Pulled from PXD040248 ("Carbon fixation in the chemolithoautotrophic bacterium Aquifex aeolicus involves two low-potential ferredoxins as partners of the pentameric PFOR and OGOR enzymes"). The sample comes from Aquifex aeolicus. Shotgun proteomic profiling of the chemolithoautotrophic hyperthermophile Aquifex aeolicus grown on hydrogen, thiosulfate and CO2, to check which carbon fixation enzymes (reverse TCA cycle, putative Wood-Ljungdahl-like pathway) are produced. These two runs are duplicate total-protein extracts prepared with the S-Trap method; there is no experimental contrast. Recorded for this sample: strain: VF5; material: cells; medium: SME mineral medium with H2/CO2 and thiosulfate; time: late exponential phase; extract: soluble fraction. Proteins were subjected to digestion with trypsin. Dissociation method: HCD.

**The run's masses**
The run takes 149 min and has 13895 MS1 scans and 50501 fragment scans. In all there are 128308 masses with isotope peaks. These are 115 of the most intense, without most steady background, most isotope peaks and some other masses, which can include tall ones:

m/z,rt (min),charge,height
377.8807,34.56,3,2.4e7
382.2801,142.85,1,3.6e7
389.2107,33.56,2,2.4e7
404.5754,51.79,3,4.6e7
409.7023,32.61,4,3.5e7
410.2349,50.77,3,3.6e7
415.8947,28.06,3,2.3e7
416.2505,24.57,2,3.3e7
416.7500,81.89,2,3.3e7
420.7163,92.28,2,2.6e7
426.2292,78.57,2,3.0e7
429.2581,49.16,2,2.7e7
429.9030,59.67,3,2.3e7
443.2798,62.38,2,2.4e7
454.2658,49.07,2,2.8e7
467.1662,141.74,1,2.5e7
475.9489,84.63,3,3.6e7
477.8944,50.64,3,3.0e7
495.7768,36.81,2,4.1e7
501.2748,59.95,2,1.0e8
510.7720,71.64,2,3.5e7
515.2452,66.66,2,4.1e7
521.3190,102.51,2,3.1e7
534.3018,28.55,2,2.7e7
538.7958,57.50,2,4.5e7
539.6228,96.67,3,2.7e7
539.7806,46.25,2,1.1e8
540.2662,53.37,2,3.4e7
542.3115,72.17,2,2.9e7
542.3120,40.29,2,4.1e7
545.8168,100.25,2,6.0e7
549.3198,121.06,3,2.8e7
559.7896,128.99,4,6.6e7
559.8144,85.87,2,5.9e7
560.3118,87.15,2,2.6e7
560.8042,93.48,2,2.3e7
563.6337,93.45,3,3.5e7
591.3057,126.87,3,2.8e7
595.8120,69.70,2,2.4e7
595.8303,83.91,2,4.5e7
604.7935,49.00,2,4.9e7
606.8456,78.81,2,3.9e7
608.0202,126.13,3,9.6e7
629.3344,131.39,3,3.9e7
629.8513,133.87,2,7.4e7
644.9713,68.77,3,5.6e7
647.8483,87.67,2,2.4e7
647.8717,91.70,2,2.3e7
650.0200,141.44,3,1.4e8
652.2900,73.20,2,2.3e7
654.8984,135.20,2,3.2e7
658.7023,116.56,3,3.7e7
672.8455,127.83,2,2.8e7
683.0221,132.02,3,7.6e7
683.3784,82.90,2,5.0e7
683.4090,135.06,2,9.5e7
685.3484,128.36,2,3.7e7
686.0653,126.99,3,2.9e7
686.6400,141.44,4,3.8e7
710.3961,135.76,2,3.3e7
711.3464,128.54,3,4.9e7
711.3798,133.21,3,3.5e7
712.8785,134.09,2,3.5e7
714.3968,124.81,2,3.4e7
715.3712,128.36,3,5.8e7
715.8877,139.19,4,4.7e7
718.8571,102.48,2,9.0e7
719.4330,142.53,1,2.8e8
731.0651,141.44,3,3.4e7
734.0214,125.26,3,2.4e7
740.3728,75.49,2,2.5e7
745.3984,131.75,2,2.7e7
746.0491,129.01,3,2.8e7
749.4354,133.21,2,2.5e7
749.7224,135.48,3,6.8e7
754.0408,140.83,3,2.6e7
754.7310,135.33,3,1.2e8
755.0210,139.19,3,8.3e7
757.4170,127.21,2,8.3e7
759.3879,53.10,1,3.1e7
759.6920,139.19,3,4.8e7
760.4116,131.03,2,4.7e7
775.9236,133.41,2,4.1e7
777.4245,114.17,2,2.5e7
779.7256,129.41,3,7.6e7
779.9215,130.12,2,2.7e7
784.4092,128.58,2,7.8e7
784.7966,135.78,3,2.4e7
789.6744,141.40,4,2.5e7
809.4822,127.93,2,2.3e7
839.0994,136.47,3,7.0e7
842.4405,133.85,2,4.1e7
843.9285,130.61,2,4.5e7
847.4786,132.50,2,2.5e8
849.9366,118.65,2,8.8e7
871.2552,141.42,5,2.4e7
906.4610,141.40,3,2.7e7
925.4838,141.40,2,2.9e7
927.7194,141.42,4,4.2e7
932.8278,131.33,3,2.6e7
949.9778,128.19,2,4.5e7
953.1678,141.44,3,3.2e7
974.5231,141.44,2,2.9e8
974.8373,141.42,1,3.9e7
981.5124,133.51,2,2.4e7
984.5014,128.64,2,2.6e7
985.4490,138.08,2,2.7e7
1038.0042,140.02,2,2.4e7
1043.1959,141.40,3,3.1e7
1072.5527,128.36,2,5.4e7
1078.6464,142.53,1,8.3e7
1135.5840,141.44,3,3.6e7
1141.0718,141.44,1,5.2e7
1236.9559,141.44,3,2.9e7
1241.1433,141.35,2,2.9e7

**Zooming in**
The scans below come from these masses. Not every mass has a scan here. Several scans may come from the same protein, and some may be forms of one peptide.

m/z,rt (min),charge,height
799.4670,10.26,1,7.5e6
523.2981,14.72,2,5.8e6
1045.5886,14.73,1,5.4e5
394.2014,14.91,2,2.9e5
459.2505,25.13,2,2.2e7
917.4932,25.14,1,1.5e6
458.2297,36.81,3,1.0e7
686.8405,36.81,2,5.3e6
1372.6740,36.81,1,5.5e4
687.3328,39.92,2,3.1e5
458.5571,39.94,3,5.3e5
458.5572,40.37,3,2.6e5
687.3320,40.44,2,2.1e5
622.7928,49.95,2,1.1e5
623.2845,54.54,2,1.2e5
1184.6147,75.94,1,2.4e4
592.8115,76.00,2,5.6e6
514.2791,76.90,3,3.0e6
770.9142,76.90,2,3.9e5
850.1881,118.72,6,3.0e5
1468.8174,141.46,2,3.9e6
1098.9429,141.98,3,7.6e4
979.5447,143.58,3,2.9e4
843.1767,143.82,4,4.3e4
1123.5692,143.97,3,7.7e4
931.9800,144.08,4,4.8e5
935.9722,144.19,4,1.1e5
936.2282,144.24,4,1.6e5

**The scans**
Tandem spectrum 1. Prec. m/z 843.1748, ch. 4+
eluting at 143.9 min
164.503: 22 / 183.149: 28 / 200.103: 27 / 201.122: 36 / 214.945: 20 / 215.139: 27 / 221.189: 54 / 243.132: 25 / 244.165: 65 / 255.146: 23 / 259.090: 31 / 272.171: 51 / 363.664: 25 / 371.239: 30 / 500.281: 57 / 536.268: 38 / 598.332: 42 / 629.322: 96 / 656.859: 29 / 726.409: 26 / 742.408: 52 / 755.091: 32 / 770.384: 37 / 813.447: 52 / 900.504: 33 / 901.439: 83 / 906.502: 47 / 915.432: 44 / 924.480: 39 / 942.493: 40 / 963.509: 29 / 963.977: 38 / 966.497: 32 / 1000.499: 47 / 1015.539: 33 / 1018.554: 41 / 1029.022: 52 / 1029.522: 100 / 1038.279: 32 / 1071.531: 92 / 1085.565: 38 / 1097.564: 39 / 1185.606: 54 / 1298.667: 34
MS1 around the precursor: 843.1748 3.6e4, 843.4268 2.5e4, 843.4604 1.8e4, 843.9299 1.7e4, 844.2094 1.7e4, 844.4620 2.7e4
Fragment matches: y2 +PR 272.171 | y3 +V 371.239 | y4 +E 500.281 | y5 +E 629.322 | y6 +L 742.408 | y7 +A 813.447 | y8 +E 942.493 | y9^2+ +E 536.268 | y11^2+ +KI 656.859 | y17^2+ 963.509 | y18^2+ +M 1029.022 | y19^2+ +L 1085.565 | y21^2+ +AQ(deam) 1185.606 | b8 770.384 | b9 +M 901.439 | b10 +V 1000.499 | b11 +A 1071.531 | y2-17 255.146 | y8-18 924.480 | a2 183.149 | internal IS 201.122 | internal Q(deam)L-28 215.139 | internal Q(deam)L 243.132 | y18^2+ isotope 1029.522
Shortlist:
1. IPGGMISNMVAQ(deam)LMEANALDKIEEALEEVPR (0.40)
2. IPGGMISNMVAQLMEAN(deam)ALDKIEEALEEVPR (0.35)
3. IPGGMISNMVAQLMEANALDKIEEALEEVPR isolated at M+1 (0.05)
4. IPGGMISN(deam)MVAQLMEANALDKIEEALEEVPR (0.05)
Protein: Pyruvate carboxylase c-terminal domain (pycA, O67484)

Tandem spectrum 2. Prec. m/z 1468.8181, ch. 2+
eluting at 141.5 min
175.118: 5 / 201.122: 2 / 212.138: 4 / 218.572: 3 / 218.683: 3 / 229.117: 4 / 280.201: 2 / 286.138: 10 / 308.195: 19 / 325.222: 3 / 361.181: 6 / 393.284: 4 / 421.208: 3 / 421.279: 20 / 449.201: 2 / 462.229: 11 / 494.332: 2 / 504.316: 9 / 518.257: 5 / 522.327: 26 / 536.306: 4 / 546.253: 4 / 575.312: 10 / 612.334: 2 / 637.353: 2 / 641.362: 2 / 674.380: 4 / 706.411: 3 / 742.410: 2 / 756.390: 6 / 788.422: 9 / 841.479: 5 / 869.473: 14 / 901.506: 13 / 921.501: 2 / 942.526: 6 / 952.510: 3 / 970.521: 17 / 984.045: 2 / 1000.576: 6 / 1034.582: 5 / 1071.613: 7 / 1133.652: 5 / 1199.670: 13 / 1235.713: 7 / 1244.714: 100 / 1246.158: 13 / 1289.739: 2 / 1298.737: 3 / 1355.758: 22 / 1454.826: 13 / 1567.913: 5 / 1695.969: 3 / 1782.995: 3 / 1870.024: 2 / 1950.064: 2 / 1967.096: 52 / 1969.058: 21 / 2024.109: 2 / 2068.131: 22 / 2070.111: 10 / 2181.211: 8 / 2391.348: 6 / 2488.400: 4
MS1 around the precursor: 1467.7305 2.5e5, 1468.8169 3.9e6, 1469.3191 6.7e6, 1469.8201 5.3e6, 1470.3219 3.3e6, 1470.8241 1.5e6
Fragment matches: y1 +R 175.118 | y3 +GE 361.181 | y4 +T 462.229 | y5 +I 575.312 | y6 +V 674.380 | y7 +N 788.422 | y8 +L 901.506 | y9 +V 1000.576 | y10 +A 1071.613 | y11 +Q 1199.670 | y12 +V 1298.737 | y13 +G 1355.758 | y14 +V 1454.826 | y15 +I 1567.913 | y16 +Q 1695.969 | y17 +S 1782.995 | y18 +S 1870.024 | y19 +P 1967.096 | y19^2+ 984.045 | y20 +T 2068.131 | y21 +L 2181.211 | y23 +PL 2391.348 | y24 +P 2488.400 | y24^2+ 1244.714 | b2 +DL 229.117 | b3 +G 286.138 | b4 +Y 449.201 | b5 +P 546.253 | b7 +PL 756.390 | b8 +L 869.473 | b9 +T 970.521 | y19-17 1950.064 | b9-18 952.510 | a2 201.122 | a4 421.208 | a5 518.257 | a8 841.479 | a9 942.526 | internal PPL 308.195 | internal PPLL 421.279 | internal PPLLT 522.327 | internal PSSQIV 612.334
Shortlist:
1. DLGYPPLLTPSSQIVGVQAVLNVITGER (0.90)
Protein: Pyruvate carboxylase c-terminal domain (pycA, O67484)

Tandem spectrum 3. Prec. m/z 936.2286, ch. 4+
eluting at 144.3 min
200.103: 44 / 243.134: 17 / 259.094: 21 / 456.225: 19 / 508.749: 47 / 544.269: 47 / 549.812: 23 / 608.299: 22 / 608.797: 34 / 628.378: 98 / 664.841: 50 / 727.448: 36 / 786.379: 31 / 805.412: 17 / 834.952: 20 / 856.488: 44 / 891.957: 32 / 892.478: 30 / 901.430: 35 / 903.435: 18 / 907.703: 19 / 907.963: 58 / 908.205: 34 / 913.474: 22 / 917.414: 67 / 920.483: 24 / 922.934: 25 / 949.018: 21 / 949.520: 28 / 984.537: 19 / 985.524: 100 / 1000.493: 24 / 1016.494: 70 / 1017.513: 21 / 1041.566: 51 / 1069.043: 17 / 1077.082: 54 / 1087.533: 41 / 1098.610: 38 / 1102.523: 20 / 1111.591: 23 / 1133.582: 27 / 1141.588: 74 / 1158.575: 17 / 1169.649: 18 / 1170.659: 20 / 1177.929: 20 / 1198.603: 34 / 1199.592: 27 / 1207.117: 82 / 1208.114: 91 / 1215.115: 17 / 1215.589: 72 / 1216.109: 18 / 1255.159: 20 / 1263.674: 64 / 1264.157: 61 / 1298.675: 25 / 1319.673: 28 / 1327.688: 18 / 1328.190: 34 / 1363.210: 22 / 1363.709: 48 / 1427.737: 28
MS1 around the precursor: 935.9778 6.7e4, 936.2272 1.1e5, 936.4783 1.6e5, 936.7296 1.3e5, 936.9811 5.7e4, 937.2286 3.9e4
Fragment matches: y5 628.378 | y6 +V 727.448 | y7 +E 856.488 | y8 +E 985.524 | y9 +L 1098.610 | y9^2+ 549.812 | y10 +A 1169.649 | y11 +E 1298.675 | y12 +E 1427.737 | y14^2+ +KI 834.952 | y15^2+ +D 892.478 | y16^2+ +L 949.018 | y17^2+ +A 984.537 | y18^2+ +N 1041.566 | y19^2+ +A 1077.082 | y20^2+ +E 1141.588 | y21^2+ +M 1207.117 | y22^2+ +L 1263.674 | y23^2+ +Q 1327.688 | y24^2+ +A 1363.210 | y31^3+ 1158.575 | y33^4+ +PG 907.703 | b5 456.225 | b9 917.414 | b10 +V 1016.494 | b11 +A 1087.533 | b12 +Q 1215.589 | y21-17^2+ 1198.603 | y22-17^2+ 1255.159 | internal AQ 200.103 | internal IE 243.134 | internal EE 259.094 | y16^2+ isotope 949.520 | y10 isotope 1170.659 | y23^2+ isotope 1328.190 | y24^2+ isotope 1363.709
Shortlist:
1. IPGGMISNM(ox)VAQLMEANALDKIEEALEEVPRVEK isolated at M+1 (0.50)
2. IPGGM(ox)ISNMVAQLMEANALDKIEEALEEVPRVEK isolated at M+1 (0.40)
Protein: Pyruvate carboxylase c-terminal domain (pycA, O67484)

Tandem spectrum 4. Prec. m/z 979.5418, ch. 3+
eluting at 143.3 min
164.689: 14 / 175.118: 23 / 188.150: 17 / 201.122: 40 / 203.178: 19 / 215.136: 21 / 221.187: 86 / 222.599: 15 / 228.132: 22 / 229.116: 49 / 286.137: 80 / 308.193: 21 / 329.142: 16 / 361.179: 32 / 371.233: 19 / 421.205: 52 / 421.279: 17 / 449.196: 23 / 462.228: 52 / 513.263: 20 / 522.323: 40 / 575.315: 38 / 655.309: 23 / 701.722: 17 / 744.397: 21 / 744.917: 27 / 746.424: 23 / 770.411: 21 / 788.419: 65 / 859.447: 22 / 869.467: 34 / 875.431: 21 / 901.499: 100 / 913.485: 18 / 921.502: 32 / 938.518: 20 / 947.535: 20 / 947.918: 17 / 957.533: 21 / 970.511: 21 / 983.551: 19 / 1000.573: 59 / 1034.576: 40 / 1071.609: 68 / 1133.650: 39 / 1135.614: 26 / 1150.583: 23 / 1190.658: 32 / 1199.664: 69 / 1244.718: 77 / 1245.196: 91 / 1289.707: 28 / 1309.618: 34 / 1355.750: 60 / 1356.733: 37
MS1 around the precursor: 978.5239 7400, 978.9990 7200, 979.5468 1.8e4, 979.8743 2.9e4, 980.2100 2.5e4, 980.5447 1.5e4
Same neutral mass as scan 2, in a different charge state, but 2 min later. Recurring here: that scan's y5, y7, y8, y9, y10, y11, y13 and y24^2+.
Fragment matches: y1 +R 175.118 | y3 +GE 361.179 | y4 +T 462.228 | y5 +I 575.315 | y7 +NV 788.419 | y8 +L 901.499 | y9 +V 1000.573 | y10 +A 1071.609 | y11 +Q 1199.664 | y13 +GV 1355.750 | y20^2+ 1034.576 | y24^2+ 1244.718 | b2 +DL 229.116 | b3 +G 286.137 | b4 +Y 449.196 | b8 869.467 | b9 +T 970.511 | y7-18 770.411 | y9-17 983.551 | a2 201.122 | a4 421.205 | internal LT 215.136 | internal VQ 228.132 | internal PPL 308.193 | internal PPLL 421.279 | internal PSSQI 513.263 | internal PPLLT 522.323
Shortlist:
1. DLGYPPLLTPSSQIVGVQAVLNVITGER (0.99)
Protein: Pyruvate carboxylase c-terminal domain (pycA, O67484)

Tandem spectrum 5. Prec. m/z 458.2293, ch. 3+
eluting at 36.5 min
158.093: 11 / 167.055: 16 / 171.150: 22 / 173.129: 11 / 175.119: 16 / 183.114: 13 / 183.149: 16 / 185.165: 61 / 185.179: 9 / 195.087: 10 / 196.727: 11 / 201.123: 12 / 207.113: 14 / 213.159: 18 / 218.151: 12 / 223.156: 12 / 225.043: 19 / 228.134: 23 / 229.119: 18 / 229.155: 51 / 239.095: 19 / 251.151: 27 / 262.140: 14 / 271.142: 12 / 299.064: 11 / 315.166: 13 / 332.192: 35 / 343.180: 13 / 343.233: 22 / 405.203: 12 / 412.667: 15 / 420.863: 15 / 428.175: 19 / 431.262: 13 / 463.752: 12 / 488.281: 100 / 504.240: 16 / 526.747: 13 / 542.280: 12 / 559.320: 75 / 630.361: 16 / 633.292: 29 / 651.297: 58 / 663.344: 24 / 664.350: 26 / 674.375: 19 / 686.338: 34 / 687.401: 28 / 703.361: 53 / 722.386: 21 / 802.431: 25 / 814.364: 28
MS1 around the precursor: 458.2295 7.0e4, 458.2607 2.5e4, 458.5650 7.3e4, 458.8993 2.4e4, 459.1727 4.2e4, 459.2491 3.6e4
Fragment matches: y2 +AK 218.151 | y3 +N 332.192 | y4 +V 431.262 | y5 +G 488.281 | y6 +A 559.320 | y7 +Y 722.386 | b5 651.297 | b6 +Y 814.364 | y2-17 201.123 | y3-17 315.166 | b4-18 504.240 | b5-18 633.292 | internal AGV 228.134 | internal GVN 271.142
Shortlist:
1. KYETEYAGVNAK (0.99)
Protein: Pyruvate carboxylase c-terminal domain (pycA, O67484)

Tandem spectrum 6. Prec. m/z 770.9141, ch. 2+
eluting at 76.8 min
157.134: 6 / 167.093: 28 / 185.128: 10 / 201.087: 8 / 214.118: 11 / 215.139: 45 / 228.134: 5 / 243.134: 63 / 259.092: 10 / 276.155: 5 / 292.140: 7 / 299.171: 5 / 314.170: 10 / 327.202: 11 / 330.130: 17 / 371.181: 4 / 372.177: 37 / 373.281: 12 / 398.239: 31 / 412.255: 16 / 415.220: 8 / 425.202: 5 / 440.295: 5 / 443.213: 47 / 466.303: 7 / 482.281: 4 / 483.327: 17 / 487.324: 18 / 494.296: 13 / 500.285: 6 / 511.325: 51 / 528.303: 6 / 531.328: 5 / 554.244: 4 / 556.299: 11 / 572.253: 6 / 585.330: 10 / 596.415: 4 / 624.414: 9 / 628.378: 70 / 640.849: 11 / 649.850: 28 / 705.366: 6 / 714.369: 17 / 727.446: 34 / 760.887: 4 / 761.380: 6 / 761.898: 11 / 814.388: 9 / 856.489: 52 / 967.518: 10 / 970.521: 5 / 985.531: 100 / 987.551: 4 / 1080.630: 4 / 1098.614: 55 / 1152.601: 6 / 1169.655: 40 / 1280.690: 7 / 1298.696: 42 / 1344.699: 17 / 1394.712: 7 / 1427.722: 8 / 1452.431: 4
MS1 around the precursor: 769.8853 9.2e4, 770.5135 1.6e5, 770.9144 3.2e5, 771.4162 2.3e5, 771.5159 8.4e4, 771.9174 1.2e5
Fragment matches: y2 +EK 276.155 | y4 +RV 531.328 | y5 +P 628.378 | y6 +V 727.446 | y7 +E 856.489 | y8 +E 985.531 | y9 +L 1098.614 | y10 +A 1169.655 | y10^2+ 585.330 | y11 +E 1298.696 | y11^2+ 649.850 | y12^2+ +E 714.369 | b2 +IE 243.134 | b3 +E 372.177 | b4 +A 443.213 | b5 +L 556.299 | b7 +EE 814.388 | b12 1394.712 | y8-18 967.518 | y11-18 1280.690 | y11-18^2+ 640.849 | y12-18^2+ 705.366 | b4-18 425.202 | a2 215.139 | a4 415.220 | a5 528.303 | internal AL-28 157.134 | internal AL 185.128 | internal EA 201.087 | internal EE 259.092 | internal EAL 314.170 | internal EEA 330.130
Shortlist:
1. IEEALEEVPRVEK (0.99)
Protein: Pyruvate carboxylase c-terminal domain (pycA, O67484)

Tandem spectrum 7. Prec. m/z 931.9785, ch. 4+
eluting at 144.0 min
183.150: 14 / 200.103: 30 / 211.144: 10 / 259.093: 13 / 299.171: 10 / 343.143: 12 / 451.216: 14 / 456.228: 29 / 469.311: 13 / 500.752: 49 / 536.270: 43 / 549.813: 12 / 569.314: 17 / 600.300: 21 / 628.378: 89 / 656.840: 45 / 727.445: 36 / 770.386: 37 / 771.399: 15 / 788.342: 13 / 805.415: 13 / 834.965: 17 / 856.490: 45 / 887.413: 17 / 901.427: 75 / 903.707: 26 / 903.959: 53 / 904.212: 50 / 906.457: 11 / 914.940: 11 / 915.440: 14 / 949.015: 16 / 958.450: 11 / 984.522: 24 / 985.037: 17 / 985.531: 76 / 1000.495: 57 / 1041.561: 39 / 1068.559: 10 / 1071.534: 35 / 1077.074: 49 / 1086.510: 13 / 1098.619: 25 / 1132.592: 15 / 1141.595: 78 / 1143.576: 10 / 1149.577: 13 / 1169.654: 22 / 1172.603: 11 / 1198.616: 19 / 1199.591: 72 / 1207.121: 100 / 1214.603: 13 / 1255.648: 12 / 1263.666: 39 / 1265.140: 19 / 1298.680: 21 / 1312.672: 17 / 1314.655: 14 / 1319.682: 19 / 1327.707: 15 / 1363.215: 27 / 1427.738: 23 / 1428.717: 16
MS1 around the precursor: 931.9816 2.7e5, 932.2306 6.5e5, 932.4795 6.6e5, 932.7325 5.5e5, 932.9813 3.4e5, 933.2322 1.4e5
Compared with scan 6, this peptide measures about 2184.07 Da heavier. Shared peaks include scan 6's y5, y6, y7, y8, y9, y10 and y11.
Fragment matches: y5 628.378 | y6 +V 727.445 | y7 +E 856.490 | y8 +E 985.531 | y9 +L 1098.619 | y9^2+ 549.813 | y10 +A 1169.654 | y11 +E 1298.680 | y12 +E 1427.738 | y14^2+ +KI 834.965 | y16^2+ +LD 949.015 | y17^2+ +A 984.522 | y18^2+ +N 1041.561 | y19^2+ +A 1077.074 | y20^2+ +E 1141.595 | y21^2+ +M 1207.121 | y22^2+ +L 1263.666 | y23^2+ +Q 1327.707 | y24^2+ +A 1363.215 | b2 +PI 211.144 | b5 +GGM 456.228 | b6 +I 569.314 | b8 +SN 770.386 | b9 +M 901.427 | b10 +V 1000.495 | b11 +A 1071.534 | b12 +Q 1199.591 | b13 +L 1312.672 | b22^2+ 1149.577 | y19-17^2+ 1068.559 | y20-18^2+ 1132.592 | y21-17^2+ 1198.616 | a2 183.150 | internal AQ 200.103 | internal EE 259.093 | internal VAQ 299.171
Shortlist:
1. PIGGMISNMVAQLMEANALDKIEEALEEVPRVEK (0.65)
2. IPGGMISNMVAQLMEANALDKIEEALEEVPRVEK (0.10)

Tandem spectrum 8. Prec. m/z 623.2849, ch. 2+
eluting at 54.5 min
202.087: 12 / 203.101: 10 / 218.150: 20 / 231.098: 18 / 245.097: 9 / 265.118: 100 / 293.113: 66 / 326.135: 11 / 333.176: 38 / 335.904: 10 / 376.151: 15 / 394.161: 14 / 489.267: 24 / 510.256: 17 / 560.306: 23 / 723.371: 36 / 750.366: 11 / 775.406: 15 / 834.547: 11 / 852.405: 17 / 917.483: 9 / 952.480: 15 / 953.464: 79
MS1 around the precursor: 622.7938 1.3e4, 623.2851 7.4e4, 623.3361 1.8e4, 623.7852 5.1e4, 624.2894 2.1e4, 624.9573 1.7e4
Fragment matches: y2 +AK 218.150 | y3 +N(deam) 333.176 | y5 +GV 489.267 | y6 +A 560.306 | y7 +Y 723.371 | y8 +E 852.405 | y9 +T 953.464 | b2 +YE 293.113 | b3 +T 394.161 | b3-18 376.151 | a2 265.118 | internal ET-28 203.101 | internal ET 231.098
Shortlist:
1. YETEYAGVN(deam)AK (0.98)
Protein: Pyruvate carboxylase c-terminal domain (pycA, O67484)

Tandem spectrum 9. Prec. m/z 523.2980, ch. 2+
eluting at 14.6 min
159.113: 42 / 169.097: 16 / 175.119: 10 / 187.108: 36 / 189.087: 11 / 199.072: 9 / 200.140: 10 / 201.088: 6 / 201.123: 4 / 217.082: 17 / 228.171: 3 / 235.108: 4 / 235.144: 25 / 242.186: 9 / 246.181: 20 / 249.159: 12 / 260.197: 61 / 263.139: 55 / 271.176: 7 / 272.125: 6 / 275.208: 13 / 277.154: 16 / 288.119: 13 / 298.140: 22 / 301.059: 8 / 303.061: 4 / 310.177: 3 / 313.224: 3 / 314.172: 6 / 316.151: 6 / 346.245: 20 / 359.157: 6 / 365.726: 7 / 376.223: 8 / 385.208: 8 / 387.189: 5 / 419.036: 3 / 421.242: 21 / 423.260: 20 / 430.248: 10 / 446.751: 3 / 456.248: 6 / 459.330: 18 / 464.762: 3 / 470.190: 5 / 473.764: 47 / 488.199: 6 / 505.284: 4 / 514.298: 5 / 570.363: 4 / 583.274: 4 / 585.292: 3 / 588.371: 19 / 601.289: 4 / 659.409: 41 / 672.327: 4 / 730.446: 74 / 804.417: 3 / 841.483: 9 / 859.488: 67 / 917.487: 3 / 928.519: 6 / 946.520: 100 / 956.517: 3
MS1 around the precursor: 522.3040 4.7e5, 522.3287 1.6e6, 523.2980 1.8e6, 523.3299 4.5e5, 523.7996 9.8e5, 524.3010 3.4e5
Fragment matches: y2 +KK 275.208 | y3 +A 346.245 | y4 +I 459.330 | y5 +E 588.371 | y6 +A 659.409 | y7 +A 730.446 | y7^2+ 365.726 | y8 +E 859.488 | y8^2+ 430.248 | y9 +S 946.520 | y9^2+ 473.764 | b2 +VS 187.108 | b3 +E 316.151 | b4 +A 387.189 | y5-18 570.363 | y8-18 841.483 | y8-18^2+ 421.242 | y9-18 928.519 | y9-18^2+ 464.762 | b2-18 169.097 | b3-18 298.140 | a2 159.113 | prec-18^2+ 514.298 | internal SE-28 189.087 | internal SE-18 199.072 | internal AK 200.140 | internal EA 201.088 | internal SE 217.082 | internal EAA 272.125 | internal SEA 288.119 | internal IAK 313.224 | internal AEI 314.172 | internal SEAA 359.157 | internal AAEI 385.208
Shortlist:
1. VSEAAEIAKK (0.99)
Protein: Pyruvate carboxylase c-terminal domain (pycA, O67484)

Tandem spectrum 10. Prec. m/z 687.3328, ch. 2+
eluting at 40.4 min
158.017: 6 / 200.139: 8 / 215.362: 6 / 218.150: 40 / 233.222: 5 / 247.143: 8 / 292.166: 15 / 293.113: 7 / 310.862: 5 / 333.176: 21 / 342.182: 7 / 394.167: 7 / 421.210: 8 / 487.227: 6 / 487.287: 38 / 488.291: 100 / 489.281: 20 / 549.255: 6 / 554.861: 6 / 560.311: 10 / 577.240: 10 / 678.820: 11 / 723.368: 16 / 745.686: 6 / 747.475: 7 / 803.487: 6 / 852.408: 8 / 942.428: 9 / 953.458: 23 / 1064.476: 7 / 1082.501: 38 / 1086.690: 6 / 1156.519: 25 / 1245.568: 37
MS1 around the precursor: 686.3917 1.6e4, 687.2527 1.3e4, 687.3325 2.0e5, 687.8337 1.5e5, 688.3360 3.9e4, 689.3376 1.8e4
Relative to scan 5, this peptide measures about 0.98 Da heavier. Shared peaks include scan 5's y2. Shifted by that mass: scan 5's y3 to 333.176, y6 to 560.311, y7 to 723.368.
Fragment matches: y2 +AK 218.150 | y3 +N(deam) 333.176 | y6 +AGV 560.311 | y7 +Y 723.368 | y8 +E 852.408 | y9 +T 953.458 | y10 +E 1082.501 | y11 +Y 1245.568 | b2 +KY 292.166 | b3 +E 421.210 | b8 942.428 | b10 +VN(deam) 1156.519 | y2-18 200.139 | y10-18 1064.476 | prec-17^2+ 678.820 | internal YE 293.113
Shortlist:
1. KYETEYAGVN(deam)AK (0.99)
Protein: Pyruvate carboxylase c-terminal domain (pycA, O67484)

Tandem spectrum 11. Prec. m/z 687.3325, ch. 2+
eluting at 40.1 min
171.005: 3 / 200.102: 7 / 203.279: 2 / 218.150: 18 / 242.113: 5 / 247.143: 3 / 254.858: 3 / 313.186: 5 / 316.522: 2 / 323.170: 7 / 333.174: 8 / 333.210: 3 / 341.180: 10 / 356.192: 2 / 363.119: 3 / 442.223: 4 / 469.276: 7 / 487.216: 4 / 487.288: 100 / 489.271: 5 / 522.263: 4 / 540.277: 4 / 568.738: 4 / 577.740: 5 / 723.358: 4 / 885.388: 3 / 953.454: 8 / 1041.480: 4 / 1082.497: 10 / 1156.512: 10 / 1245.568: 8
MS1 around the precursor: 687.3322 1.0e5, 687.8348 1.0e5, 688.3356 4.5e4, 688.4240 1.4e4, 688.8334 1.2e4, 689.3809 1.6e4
Same precursor as scan 10 and at about the same time. Recurring here: that scan's b10, y2, y3, y7, y9, y10 and y11.
Fragment matches: y2 +AK 218.150 | y3 +N(deam) 333.174 | y5 +GV 489.271 | y7 +YA 723.358 | y9 +TE 953.454 | y10 +E 1082.497 | y11 +Y 1245.568 | b4 522.263 | b7 +EYA 885.388 | b9 +GV 1041.480 | b10 +N(deam) 1156.512
Shortlist:
1. KYETEYAGVN(deam)AK (0.99)
Protein: Pyruvate carboxylase c-terminal domain (pycA, O67484)

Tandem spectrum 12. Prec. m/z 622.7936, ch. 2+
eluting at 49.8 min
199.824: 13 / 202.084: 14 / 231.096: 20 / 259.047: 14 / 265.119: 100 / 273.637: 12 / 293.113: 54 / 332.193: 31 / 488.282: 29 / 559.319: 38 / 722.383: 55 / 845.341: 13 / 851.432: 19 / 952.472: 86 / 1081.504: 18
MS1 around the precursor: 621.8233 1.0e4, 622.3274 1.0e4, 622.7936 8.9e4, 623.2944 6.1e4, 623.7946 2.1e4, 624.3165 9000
Against scan 8, this peptide measures about 0.98 Da lighter. Shared peaks include scan 8's b2. Shifted by that mass: that scan's y3 to 332.193, y5 to 488.282, y6 to 559.319, y7 to 722.383, y8 to 851.432.
Fragment matches: y3 +NAK 332.193 | y5 +GV 488.282 | y6 +A 559.319 | y7 +Y 722.383 | y8 +E 851.432 | y9 +T 952.472 | b2 +YE 293.113 | a2 265.119 | internal ET 231.096
Shortlist:
1. YETEYAGVNAK (0.99)
Protein: Pyruvate carboxylase c-terminal domain (pycA, O67484)

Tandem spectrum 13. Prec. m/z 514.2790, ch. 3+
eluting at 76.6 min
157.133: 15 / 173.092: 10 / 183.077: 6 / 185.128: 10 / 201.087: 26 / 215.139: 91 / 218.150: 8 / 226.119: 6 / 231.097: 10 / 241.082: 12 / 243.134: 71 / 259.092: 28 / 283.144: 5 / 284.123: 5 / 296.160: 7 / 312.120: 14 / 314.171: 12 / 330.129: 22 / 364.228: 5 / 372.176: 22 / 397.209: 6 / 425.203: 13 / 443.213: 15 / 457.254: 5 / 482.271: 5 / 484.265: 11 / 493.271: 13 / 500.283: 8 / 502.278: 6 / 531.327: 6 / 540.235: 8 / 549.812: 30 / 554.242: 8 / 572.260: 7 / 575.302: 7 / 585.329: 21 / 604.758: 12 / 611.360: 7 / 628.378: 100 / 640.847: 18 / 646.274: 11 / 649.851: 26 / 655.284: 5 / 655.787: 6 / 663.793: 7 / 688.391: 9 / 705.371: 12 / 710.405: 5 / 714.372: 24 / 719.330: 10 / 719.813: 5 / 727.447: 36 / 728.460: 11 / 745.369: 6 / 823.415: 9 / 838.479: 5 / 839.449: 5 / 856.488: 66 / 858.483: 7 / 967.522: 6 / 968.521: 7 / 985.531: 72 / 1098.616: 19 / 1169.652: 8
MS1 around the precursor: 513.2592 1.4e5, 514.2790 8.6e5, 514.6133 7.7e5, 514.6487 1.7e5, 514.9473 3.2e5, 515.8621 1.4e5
Same neutral mass as scan 6, at another charge and at about the same time. Recurring here: scan 6's y6, y7, y8, y9, y10, y10^2+, y11^2+ and y12^2+.
Fragment matches: y4 531.327 | y5 +P 628.378 | y6 +V 727.447 | y6^2+ 364.228 | y7 +E 856.488 | y8 +E 985.531 | y8^2+ 493.271 | y9 +L 1098.616 | y9^2+ 549.812 | y10 +A 1169.652 | y10^2+ 585.329 | y11^2+ +E 649.851 | y12^2+ +E 714.372 | b2 +IE 243.134 | b3 +E 372.176 | b4 +A 443.213 | y7-18 838.479 | y8-18 967.522 | y8-18^2+ 484.265 | y11-18^2+ 640.847 | y12-18^2+ 705.371 | b4-18 425.203 | a2 215.139 | internal AL-28 157.133 | internal EA-28 173.092 | internal EA-18 183.077 | internal AL 185.128 | internal EA 201.087 | internal EE-28 231.097 | internal EE-18 241.082 | internal EE 259.092 | internal EAL-18 296.160 | internal EEA-18 312.120 | internal EAL 314.171 | internal EEA 330.129 | internal EVPR 482.271 | y8-18 isotope 968.521
Shortlist:
1. IEEALEEVPRVEK (0.99)
Protein: Pyruvate carboxylase c-terminal domain (pycA, O67484)

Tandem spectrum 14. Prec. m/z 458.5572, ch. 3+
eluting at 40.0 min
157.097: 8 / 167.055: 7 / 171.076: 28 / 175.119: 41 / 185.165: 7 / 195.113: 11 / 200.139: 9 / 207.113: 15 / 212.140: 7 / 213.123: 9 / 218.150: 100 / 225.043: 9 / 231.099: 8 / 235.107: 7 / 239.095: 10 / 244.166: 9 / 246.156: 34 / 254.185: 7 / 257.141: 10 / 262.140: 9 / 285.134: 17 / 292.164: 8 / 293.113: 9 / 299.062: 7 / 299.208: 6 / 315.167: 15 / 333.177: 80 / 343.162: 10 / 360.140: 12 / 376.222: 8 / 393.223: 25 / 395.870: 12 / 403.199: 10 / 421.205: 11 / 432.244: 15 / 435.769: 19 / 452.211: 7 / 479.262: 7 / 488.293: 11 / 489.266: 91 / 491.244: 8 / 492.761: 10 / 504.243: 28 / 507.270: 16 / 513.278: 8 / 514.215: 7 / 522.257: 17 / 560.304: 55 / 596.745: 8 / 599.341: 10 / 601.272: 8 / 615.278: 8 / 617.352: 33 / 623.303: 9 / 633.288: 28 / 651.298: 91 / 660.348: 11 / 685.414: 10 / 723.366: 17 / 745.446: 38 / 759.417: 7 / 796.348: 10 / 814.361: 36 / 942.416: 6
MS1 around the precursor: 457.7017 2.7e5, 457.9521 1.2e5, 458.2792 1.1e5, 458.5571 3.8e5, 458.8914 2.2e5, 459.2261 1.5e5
Same neutral mass as scan 11, at another charge and at about the same time. Recurring here: that scan's b4, y2, y3, y5 and y7.
Fragment matches: y2 +AK 218.150 | y3 +N(deam) 333.177 | y4 +V 432.244 | y5 +G 489.266 | y6 +A 560.304 | y7 +Y 723.366 | b2 +KY 292.164 | b3 +E 421.205 | b4 +T 522.257 | b5 +E 651.298 | b6 +Y 814.361 | b8 +AG 942.416 | y2-18 200.139 | y3-18 315.167 | b3-18 403.199 | b4-18 504.243 | b5-18 633.288 | b6-18 796.348 | a5 623.303 | internal GV 157.097 | internal YA-28 207.113 | internal ET 231.099 | internal YA 235.107 | internal YE 293.113 | internal AGVN(deam) 343.162 | internal ETE 360.140
Shortlist:
1. KYETEYAGVN(deam)AK (0.99)
Protein: Pyruvate carboxylase c-terminal domain (pycA, O67484)

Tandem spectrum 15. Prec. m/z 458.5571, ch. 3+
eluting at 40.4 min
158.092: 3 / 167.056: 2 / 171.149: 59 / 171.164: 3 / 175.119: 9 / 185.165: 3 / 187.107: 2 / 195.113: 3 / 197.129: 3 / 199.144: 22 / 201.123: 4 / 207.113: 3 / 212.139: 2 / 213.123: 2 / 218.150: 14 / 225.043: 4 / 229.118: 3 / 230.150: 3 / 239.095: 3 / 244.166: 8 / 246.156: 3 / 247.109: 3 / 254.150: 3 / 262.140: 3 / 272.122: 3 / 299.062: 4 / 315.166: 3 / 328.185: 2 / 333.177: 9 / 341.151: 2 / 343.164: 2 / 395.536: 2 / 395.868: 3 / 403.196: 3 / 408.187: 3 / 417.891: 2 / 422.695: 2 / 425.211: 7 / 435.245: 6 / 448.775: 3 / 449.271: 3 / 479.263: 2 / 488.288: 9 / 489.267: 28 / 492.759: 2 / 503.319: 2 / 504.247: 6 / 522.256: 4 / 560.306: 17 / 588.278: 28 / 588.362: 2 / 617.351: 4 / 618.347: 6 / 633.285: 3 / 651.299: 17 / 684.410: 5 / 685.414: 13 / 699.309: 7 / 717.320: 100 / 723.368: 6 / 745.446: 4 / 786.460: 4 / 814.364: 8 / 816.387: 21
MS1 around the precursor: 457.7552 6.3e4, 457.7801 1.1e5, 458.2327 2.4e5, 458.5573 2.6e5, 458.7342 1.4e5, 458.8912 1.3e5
Same precursor as scan 14 and at about the same time. The peaks in common include that scan's b4, b5, b6, y2, y3, y5, y6 and y7.
Fragment matches: y2 +AK 218.150 | y3 +N(deam) 333.177 | y5 +GV 489.267 | y6 +A 560.306 | y7 +Y 723.368 | b4 522.256 | b5 +E 651.299 | b6 +Y 814.364 | y2-17 201.123 | y3-18 315.166 | b3-18 403.196 | b4-18 504.247 | b5-18 633.285 | internal GVN(deam) 272.122 | internal AGVN(deam) 343.164
Shortlist:
1. KYETEYAGVN(deam)AK (0.99)
Protein: Pyruvate carboxylase c-terminal domain (pycA, O67484)

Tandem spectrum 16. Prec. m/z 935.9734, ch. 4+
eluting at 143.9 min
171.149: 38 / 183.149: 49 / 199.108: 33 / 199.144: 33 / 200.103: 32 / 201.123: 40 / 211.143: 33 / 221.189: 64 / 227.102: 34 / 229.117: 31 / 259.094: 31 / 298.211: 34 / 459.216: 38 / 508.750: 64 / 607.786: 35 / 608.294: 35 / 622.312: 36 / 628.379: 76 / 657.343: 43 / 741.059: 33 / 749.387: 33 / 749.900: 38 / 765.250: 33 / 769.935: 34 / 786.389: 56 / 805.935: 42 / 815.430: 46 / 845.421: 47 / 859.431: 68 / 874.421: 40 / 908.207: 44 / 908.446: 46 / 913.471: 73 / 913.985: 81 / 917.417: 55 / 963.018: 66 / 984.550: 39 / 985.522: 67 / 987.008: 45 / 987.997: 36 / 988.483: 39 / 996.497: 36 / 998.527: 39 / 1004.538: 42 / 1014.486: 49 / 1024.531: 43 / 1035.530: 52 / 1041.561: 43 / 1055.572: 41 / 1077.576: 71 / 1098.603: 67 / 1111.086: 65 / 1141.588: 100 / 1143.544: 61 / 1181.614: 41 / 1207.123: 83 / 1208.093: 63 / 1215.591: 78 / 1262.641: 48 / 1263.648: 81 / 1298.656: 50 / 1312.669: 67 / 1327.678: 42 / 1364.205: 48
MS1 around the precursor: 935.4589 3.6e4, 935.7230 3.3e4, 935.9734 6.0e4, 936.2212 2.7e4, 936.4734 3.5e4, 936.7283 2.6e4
Fragment matches: y5 628.379 | y8 +EEV 985.522 | y9 +L 1098.603 | y17^2+ 984.550 | y18^2+ +N 1041.561 | y20^2+ +EA 1141.588 | y21^2+ +M 1207.123 | y22^2+ +L 1263.648 | y23^2+ +Q 1327.678 | b2 +IP 211.143 | b9 917.417 | b12 +VAQ 1215.591 | a2 183.149
Shortlist:
1. IPGGMISNM(ox)VAQLMEANALDKIEEALEEVPRVEK (0.45)
2. IPGGM(ox)ISNMVAQLMEANALDKIEEALEEVPRVEK (0.40)
Protein: Pyruvate carboxylase c-terminal domain (pycA, O67484)

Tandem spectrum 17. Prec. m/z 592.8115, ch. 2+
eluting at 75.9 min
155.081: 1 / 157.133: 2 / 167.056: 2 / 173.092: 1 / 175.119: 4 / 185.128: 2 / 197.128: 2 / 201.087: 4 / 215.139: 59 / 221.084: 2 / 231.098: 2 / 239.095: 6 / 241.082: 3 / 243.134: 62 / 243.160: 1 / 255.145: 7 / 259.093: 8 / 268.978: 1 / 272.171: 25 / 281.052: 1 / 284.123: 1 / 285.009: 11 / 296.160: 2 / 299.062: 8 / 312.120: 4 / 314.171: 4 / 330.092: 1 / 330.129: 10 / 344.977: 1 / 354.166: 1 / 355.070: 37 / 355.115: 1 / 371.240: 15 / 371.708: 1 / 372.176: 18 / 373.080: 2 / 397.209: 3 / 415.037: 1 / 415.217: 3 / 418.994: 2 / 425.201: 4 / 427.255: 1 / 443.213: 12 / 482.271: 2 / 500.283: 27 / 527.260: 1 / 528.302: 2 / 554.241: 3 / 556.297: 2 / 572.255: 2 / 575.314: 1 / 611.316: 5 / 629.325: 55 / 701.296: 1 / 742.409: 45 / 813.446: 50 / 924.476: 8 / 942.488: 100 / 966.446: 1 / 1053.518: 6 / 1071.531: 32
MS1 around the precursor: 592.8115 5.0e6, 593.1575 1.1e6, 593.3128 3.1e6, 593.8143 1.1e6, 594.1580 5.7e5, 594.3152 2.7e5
Relative to scan 6, this peptide measures about 356.21 Da lighter. Shared peaks include scan 6's b2, b3, b4 and b5. Moved by the same mass: that scan's y4 to 175.119 (y1 here), y5 to 272.171 (y2 here), y6 to 371.240 (y3 here), y7 to 500.283 (y4 here), y8 to 629.325 (y5 here).
Fragment matches: y1 +R 175.119 | y2 +P 272.171 | y3 +V 371.240 | y4 +E 500.283 | y5 +E 629.325 | y6 +L 742.409 | y6^2+ 371.708 | y7 +A 813.446 | y8 +E 942.488 | y9 +E 1071.531 | b2 +IE 243.134 | b3 +E 372.176 | b4 +A 443.213 | b5 +L 556.297 | y2-17 255.145 | y4-18 482.271 | y5-18 611.316 | y8-18 924.476 | y9-18 1053.518 | y9-18^2+ 527.260 | b3-18 354.166 | b4-18 425.201 | a2 215.139 | a4 415.217 | a5 528.302 | internal AL-28 157.133 | internal EA-28 173.092 | internal AL 185.128 | internal VP 197.128 | internal EA 201.087 | internal EE-28 231.098 | internal EE-18 241.082 | internal EE 259.093 | internal EAL-18 296.160 | internal EEA-18 312.120 | internal EAL 314.171 | internal EEA 330.129
Shortlist:
1. IEEALEEVPR (0.99)
Protein: Pyruvate carboxylase c-terminal domain (pycA, O67484)

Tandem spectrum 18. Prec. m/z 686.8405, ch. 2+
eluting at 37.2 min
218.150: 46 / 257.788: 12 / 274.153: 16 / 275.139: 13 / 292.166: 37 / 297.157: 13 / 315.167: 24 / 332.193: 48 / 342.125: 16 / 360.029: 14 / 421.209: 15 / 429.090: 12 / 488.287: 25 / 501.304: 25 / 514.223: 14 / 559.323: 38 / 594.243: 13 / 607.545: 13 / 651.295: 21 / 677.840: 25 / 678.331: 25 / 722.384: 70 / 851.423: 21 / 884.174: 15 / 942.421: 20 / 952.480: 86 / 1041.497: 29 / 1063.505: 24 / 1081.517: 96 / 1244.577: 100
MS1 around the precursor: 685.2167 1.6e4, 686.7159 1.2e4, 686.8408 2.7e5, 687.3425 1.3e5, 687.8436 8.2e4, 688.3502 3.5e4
Same neutral mass as scan 5, in a different charge state. Shared peaks include scan 5's b5, y2, y3, y5, y6 and y7.
Fragment matches: y2 +AK 218.150 | y3 +N 332.193 | y5 +GV 488.287 | y6 +A 559.323 | y7 +Y 722.384 | y8 +E 851.423 | y9 +T 952.480 | y10 +E 1081.517 | y11 +Y 1244.577 | b2 +KY 292.166 | b3 +E 421.209 | b5 +TE 651.295 | b8 +YAG 942.421 | b9 +V 1041.497 | y3-17 315.167 | y10-18 1063.505 | b2-18 274.153 | b2-17 275.139 | prec-18^2+ 677.840 | prec-17^2+ 678.331
Shortlist:
1. KYETEYAGVNAK (0.99)
Protein: Pyruvate carboxylase c-terminal domain (pycA, O67484)

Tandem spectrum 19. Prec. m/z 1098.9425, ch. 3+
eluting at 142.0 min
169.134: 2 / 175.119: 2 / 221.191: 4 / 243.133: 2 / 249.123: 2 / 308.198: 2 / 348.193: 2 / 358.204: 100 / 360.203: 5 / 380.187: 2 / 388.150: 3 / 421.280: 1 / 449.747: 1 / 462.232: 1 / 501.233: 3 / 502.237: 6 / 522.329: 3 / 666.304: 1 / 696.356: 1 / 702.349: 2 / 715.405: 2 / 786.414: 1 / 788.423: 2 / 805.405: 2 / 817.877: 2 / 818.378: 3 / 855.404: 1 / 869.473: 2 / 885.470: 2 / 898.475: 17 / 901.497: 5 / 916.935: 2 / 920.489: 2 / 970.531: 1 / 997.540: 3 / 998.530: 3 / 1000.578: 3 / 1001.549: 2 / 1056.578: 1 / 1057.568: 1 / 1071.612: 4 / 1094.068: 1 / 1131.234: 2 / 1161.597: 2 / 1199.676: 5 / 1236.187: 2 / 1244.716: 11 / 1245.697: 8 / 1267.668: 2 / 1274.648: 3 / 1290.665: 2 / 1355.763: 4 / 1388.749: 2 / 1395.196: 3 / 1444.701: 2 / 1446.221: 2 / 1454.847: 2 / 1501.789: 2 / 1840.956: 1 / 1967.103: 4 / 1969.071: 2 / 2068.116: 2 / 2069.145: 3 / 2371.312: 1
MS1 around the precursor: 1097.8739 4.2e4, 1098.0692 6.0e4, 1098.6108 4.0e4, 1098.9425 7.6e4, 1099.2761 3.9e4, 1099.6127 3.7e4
Fragment matches: y1 +R 175.119 | y4 +TGE 462.232 | y7 +NVI 788.423 | y8 +L 901.497 | y9 +V 1000.578 | y10 +A 1071.612 | y11 +Q 1199.676 | y13 +GV 1355.763 | y14 +V 1454.847 | y19 1967.103 | y20 +T 2068.116 | y24^2+ 1244.716 | b7 805.405 | y24-17^2+ 1236.187
Shortlist:
1. VEKDLGYPPLLTPSSQIVGVQAVLNVITGER isolated at M+2 (0.85)
Protein: Pyruvate carboxylase c-terminal domain (pycA, O67484)

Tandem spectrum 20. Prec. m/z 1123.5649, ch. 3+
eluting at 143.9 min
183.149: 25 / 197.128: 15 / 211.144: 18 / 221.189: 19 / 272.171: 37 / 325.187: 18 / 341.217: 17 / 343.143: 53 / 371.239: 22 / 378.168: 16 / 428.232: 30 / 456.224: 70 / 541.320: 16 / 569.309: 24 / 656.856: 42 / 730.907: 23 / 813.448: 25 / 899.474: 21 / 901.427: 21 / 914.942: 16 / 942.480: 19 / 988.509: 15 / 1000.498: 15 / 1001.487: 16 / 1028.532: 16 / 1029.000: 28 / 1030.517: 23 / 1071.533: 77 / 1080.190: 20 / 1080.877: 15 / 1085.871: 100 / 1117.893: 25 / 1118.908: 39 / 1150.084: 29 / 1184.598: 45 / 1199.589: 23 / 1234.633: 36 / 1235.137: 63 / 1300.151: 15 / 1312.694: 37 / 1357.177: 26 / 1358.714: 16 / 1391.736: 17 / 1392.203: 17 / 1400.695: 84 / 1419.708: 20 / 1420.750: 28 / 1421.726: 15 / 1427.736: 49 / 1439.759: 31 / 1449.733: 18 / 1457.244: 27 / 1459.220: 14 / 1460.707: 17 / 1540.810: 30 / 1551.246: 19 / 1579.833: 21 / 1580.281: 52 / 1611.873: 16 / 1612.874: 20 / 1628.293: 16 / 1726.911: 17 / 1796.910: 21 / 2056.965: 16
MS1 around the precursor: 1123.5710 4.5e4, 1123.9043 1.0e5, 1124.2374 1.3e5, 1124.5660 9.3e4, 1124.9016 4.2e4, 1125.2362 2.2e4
Relative to scan 17, this peptide measures about 2184.06 Da heavier. Recurring here: scan 17's y2, y3, y7 and y8.
Fragment matches: y2 +PR 272.171 | y3 +V 371.239 | y7 813.448 | y8 +E 942.480 | y10 +IE 1184.598 | y11^2+ +K 656.856 | y12 +D 1427.736 | y13 +L 1540.810 | y14 +A 1611.873 | y16 +AN 1796.910 | y18^2+ +ME 1029.000 | y22^2+ 1234.633 | y23^2+ +M 1300.151 | y24^2+ +N 1357.177 | y25^2+ +S 1400.695 | y26^2+ +I 1457.244 | y28^2+ +GM 1551.246 | y30^2+ +PG 1628.293 | y30^3+ 1085.871 | b2 +IP 211.144 | b4 +GG 325.187 | b5 +M 456.224 | b6 +I 569.309 | b9 +SNM 901.427 | b10 +V 1000.498 | b11 +A 1071.533 | b12 +Q 1199.589 | b13 +L 1312.694 | b20 2056.965 | y25-17^2+ 1392.203 | a2 183.149 | a5 428.232 | prec-17^3+ 1117.893 | internal VP 197.128 | internal PGGM 343.143 | y22^2+ isotope 1235.137 | y14 isotope 1612.874
Shortlist:
1. IPGGMISNMVAQLMEANALDKIEEALEEVPR (0.99)
Protein: Pyruvate carboxylase c-terminal domain (pycA, O67484)

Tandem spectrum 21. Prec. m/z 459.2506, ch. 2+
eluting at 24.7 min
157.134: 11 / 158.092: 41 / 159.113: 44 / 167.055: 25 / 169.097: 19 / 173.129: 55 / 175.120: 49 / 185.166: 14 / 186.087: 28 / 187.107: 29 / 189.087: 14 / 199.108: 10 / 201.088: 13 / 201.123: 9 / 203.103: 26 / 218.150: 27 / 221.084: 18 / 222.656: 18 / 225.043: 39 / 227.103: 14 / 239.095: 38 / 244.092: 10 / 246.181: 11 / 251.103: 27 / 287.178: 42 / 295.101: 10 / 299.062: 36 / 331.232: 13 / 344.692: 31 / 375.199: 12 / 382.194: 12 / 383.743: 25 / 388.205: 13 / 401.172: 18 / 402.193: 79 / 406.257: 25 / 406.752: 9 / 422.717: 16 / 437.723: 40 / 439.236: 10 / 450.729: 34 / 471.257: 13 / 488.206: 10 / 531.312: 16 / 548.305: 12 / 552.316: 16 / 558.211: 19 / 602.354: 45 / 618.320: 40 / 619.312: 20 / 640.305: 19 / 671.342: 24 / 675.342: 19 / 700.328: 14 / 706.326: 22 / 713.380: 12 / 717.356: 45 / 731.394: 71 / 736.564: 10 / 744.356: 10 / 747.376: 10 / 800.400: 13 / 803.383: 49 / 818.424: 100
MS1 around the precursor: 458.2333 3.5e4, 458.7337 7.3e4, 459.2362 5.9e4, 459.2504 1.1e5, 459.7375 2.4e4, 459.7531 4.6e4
Against scan 9, this peptide measures about 128.09 Da lighter. Shared peaks include that scan's b2. Shifted by that mass: scan 9's y3 to 218.150 (y2 here), y4 to 331.232 (y3 here), y6 to 531.312 (y5 here), y7 to 602.354 (y6 here), y8 to 731.394 (y7 here).
Fragment matches: y2 +AK 218.150 | y3 +I 331.232 | y5 +AE 531.312 | y6 +A 602.354 | y7 +E 731.394 | y8 +S 818.424 | b2 +VS 187.107 | y2-17 201.123 | y7-18 713.380 | b2-18 169.097 | a2 159.113 | prec-17^2+ 450.729
Shortlist:
1. VSEAAEIAK (0.99)
Protein: Pyruvate carboxylase c-terminal domain (pycA, O67484)

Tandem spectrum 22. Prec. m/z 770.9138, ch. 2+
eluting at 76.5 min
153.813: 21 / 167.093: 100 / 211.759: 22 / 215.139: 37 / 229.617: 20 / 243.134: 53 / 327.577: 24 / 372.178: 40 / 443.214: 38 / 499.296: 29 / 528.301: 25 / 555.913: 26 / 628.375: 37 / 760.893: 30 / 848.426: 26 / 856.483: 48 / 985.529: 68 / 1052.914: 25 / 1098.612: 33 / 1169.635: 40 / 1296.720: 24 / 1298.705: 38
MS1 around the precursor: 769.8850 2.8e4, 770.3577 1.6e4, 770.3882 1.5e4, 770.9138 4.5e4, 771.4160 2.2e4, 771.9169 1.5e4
Same precursor as scan 6 and at about the same time. Shared peaks include scan 6's b3, b4, y5, y7, y8, y9, y10 and y11.
Fragment matches: y5 628.375 | y7 +EV 856.483 | y8 +E 985.529 | y9 +L 1098.612 | y10 +A 1169.635 | y11 +E 1298.705 | b2 +IE 243.134 | b3 +E 372.178 | b4 +A 443.214 | a2 215.139
Shortlist:
1. IEEALEEVPRVEK (0.99)
Protein: Pyruvate carboxylase c-terminal domain (pycA, O67484)

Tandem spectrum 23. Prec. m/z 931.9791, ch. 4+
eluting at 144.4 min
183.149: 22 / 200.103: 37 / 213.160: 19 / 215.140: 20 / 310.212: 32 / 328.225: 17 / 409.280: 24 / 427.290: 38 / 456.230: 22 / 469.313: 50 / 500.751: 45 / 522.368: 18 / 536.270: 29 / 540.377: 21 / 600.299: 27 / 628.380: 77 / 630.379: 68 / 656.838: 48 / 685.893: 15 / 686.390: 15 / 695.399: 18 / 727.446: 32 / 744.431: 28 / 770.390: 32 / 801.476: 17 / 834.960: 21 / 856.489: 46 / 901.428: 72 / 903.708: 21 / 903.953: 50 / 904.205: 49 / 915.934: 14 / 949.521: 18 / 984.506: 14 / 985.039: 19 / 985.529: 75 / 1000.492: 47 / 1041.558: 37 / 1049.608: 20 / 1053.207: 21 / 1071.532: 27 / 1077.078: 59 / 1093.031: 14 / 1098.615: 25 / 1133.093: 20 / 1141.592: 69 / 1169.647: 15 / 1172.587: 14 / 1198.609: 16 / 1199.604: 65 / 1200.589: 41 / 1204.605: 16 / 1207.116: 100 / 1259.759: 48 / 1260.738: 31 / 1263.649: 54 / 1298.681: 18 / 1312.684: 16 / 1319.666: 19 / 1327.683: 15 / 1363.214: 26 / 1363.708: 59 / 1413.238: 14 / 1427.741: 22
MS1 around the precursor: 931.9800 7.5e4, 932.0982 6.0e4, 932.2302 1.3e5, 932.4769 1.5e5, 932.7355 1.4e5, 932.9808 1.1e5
Relative to scan 20, the neutral mass is about 356.21 Da heavier. Recurring here: that scan's b5, b9, b10, b11, b12 and b13. Moved by the same mass, divided by the ion's charge: scan 20's y2 to 628.380 (y5 here), y3 to 727.446 (y6 here), y7 to 1169.647 (y10 here), y8 to 1298.681 (y11 here), y11^2+ to 834.960 (y14^2+ here).
Fragment matches: y5 628.380 | y6 +V 727.446 | y7 +E 856.489 | y8 +E 985.529 | y9 +L 1098.615 | y10 +A 1169.647 | y11 +E 1298.681 | y12 +E 1427.741 | y14^2+ +KI 834.960 | y18^2+ 1041.558 | y19^2+ +A 1077.078 | y20^2+ +E 1141.592 | y21^2+ +M 1207.116 | y22^2+ +L 1263.649 | y23^2+ +Q 1327.683 | y24^2+ +A 1363.214 | y33^3+ 1204.605 | y33^4+ 903.708 | b5 456.230 | b8 +ISN 770.390 | b9 +M 901.428 | b10 +V 1000.492 | b11 +A 1071.532 | b12 +Q 1199.604 | b13 +L 1312.684 | b21^2+ 1093.031 | y20-17^2+ 1133.093 | y21-17^2+ 1198.609 | a2 183.149 | internal AQ 200.103 | y33^4+ isotope 903.953 | y33^4+ 2nd isotope 904.205 | y24^2+ isotope 1363.708
Shortlist:
1. IPGGMISNMVAQLMEANALDKIEEALEEVPRVEK (0.99)
Protein: Pyruvate carboxylase c-terminal domain (pycA, O67484)

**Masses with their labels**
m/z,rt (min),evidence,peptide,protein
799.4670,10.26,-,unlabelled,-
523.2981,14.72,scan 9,VSEAAEIAKK,pycA
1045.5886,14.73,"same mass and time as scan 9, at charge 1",VSEAAEIAKK,pycA
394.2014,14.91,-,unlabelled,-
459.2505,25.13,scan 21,VSEAAEIAK,pycA
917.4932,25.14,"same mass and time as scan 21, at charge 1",VSEAAEIAK,pycA
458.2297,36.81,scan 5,KYETEYAGVNAK,pycA
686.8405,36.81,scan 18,KYETEYAGVNAK,pycA
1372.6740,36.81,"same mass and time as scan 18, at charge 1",KYETEYAGVNAK,pycA
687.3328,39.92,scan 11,KYETEYAGVN(deam)AK,pycA
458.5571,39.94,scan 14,KYETEYAGVN(deam)AK,pycA
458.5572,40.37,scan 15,KYETEYAGVN(deam)AK,pycA
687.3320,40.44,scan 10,KYETEYAGVN(deam)AK,pycA
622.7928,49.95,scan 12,YETEYAGVNAK,pycA
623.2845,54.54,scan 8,YETEYAGVN(deam)AK,pycA
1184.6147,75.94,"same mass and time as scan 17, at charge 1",IEEALEEVPR,pycA
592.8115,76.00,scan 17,IEEALEEVPR,pycA
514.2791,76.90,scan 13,IEEALEEVPRVEK,pycA
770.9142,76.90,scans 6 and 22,IEEALEEVPRVEK,pycA
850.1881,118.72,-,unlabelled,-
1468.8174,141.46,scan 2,DLGYPPLLTPSSQIVGVQAVLNVITGER,pycA
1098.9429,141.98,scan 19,VEKDLGYPPLLTPSSQIVGVQAVLNVITGER isolated at M+2,pycA
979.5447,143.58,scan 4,DLGYPPLLTPSSQIVGVQAVLNVITGER,pycA
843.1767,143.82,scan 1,IPGGMISNMVAQ(deam)LMEANALDKIEEALEEVPR (uncertain),pycA
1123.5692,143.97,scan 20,IPGGMISNMVAQLMEANALDKIEEALEEVPR,pycA
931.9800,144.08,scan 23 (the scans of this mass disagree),IPGGMISNMVAQLMEANALDKIEEALEEVPRVEK,pycA
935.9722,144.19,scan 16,IPGGMISNM(ox)VAQLMEANALDKIEEALEEVPRVEK (site uncertain),pycA
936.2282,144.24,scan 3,IPGGMISNM(ox)VAQLMEANALDKIEEALEEVPRVEK isolated at M+1 (site uncertain),pycA

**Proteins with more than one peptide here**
- Scans 1, 2, 3, 4, 5, 6, 8, 9, 10, 11, 12, 13, 14, 15, 16, 17, 18, 19, 20, 21, 22 and 23: 10 peptides of Pyruvate carboxylase c-terminal domain (pycA, O67484). These scans cover residues 288-297, 304-315 and 321-382 of its 655 residues.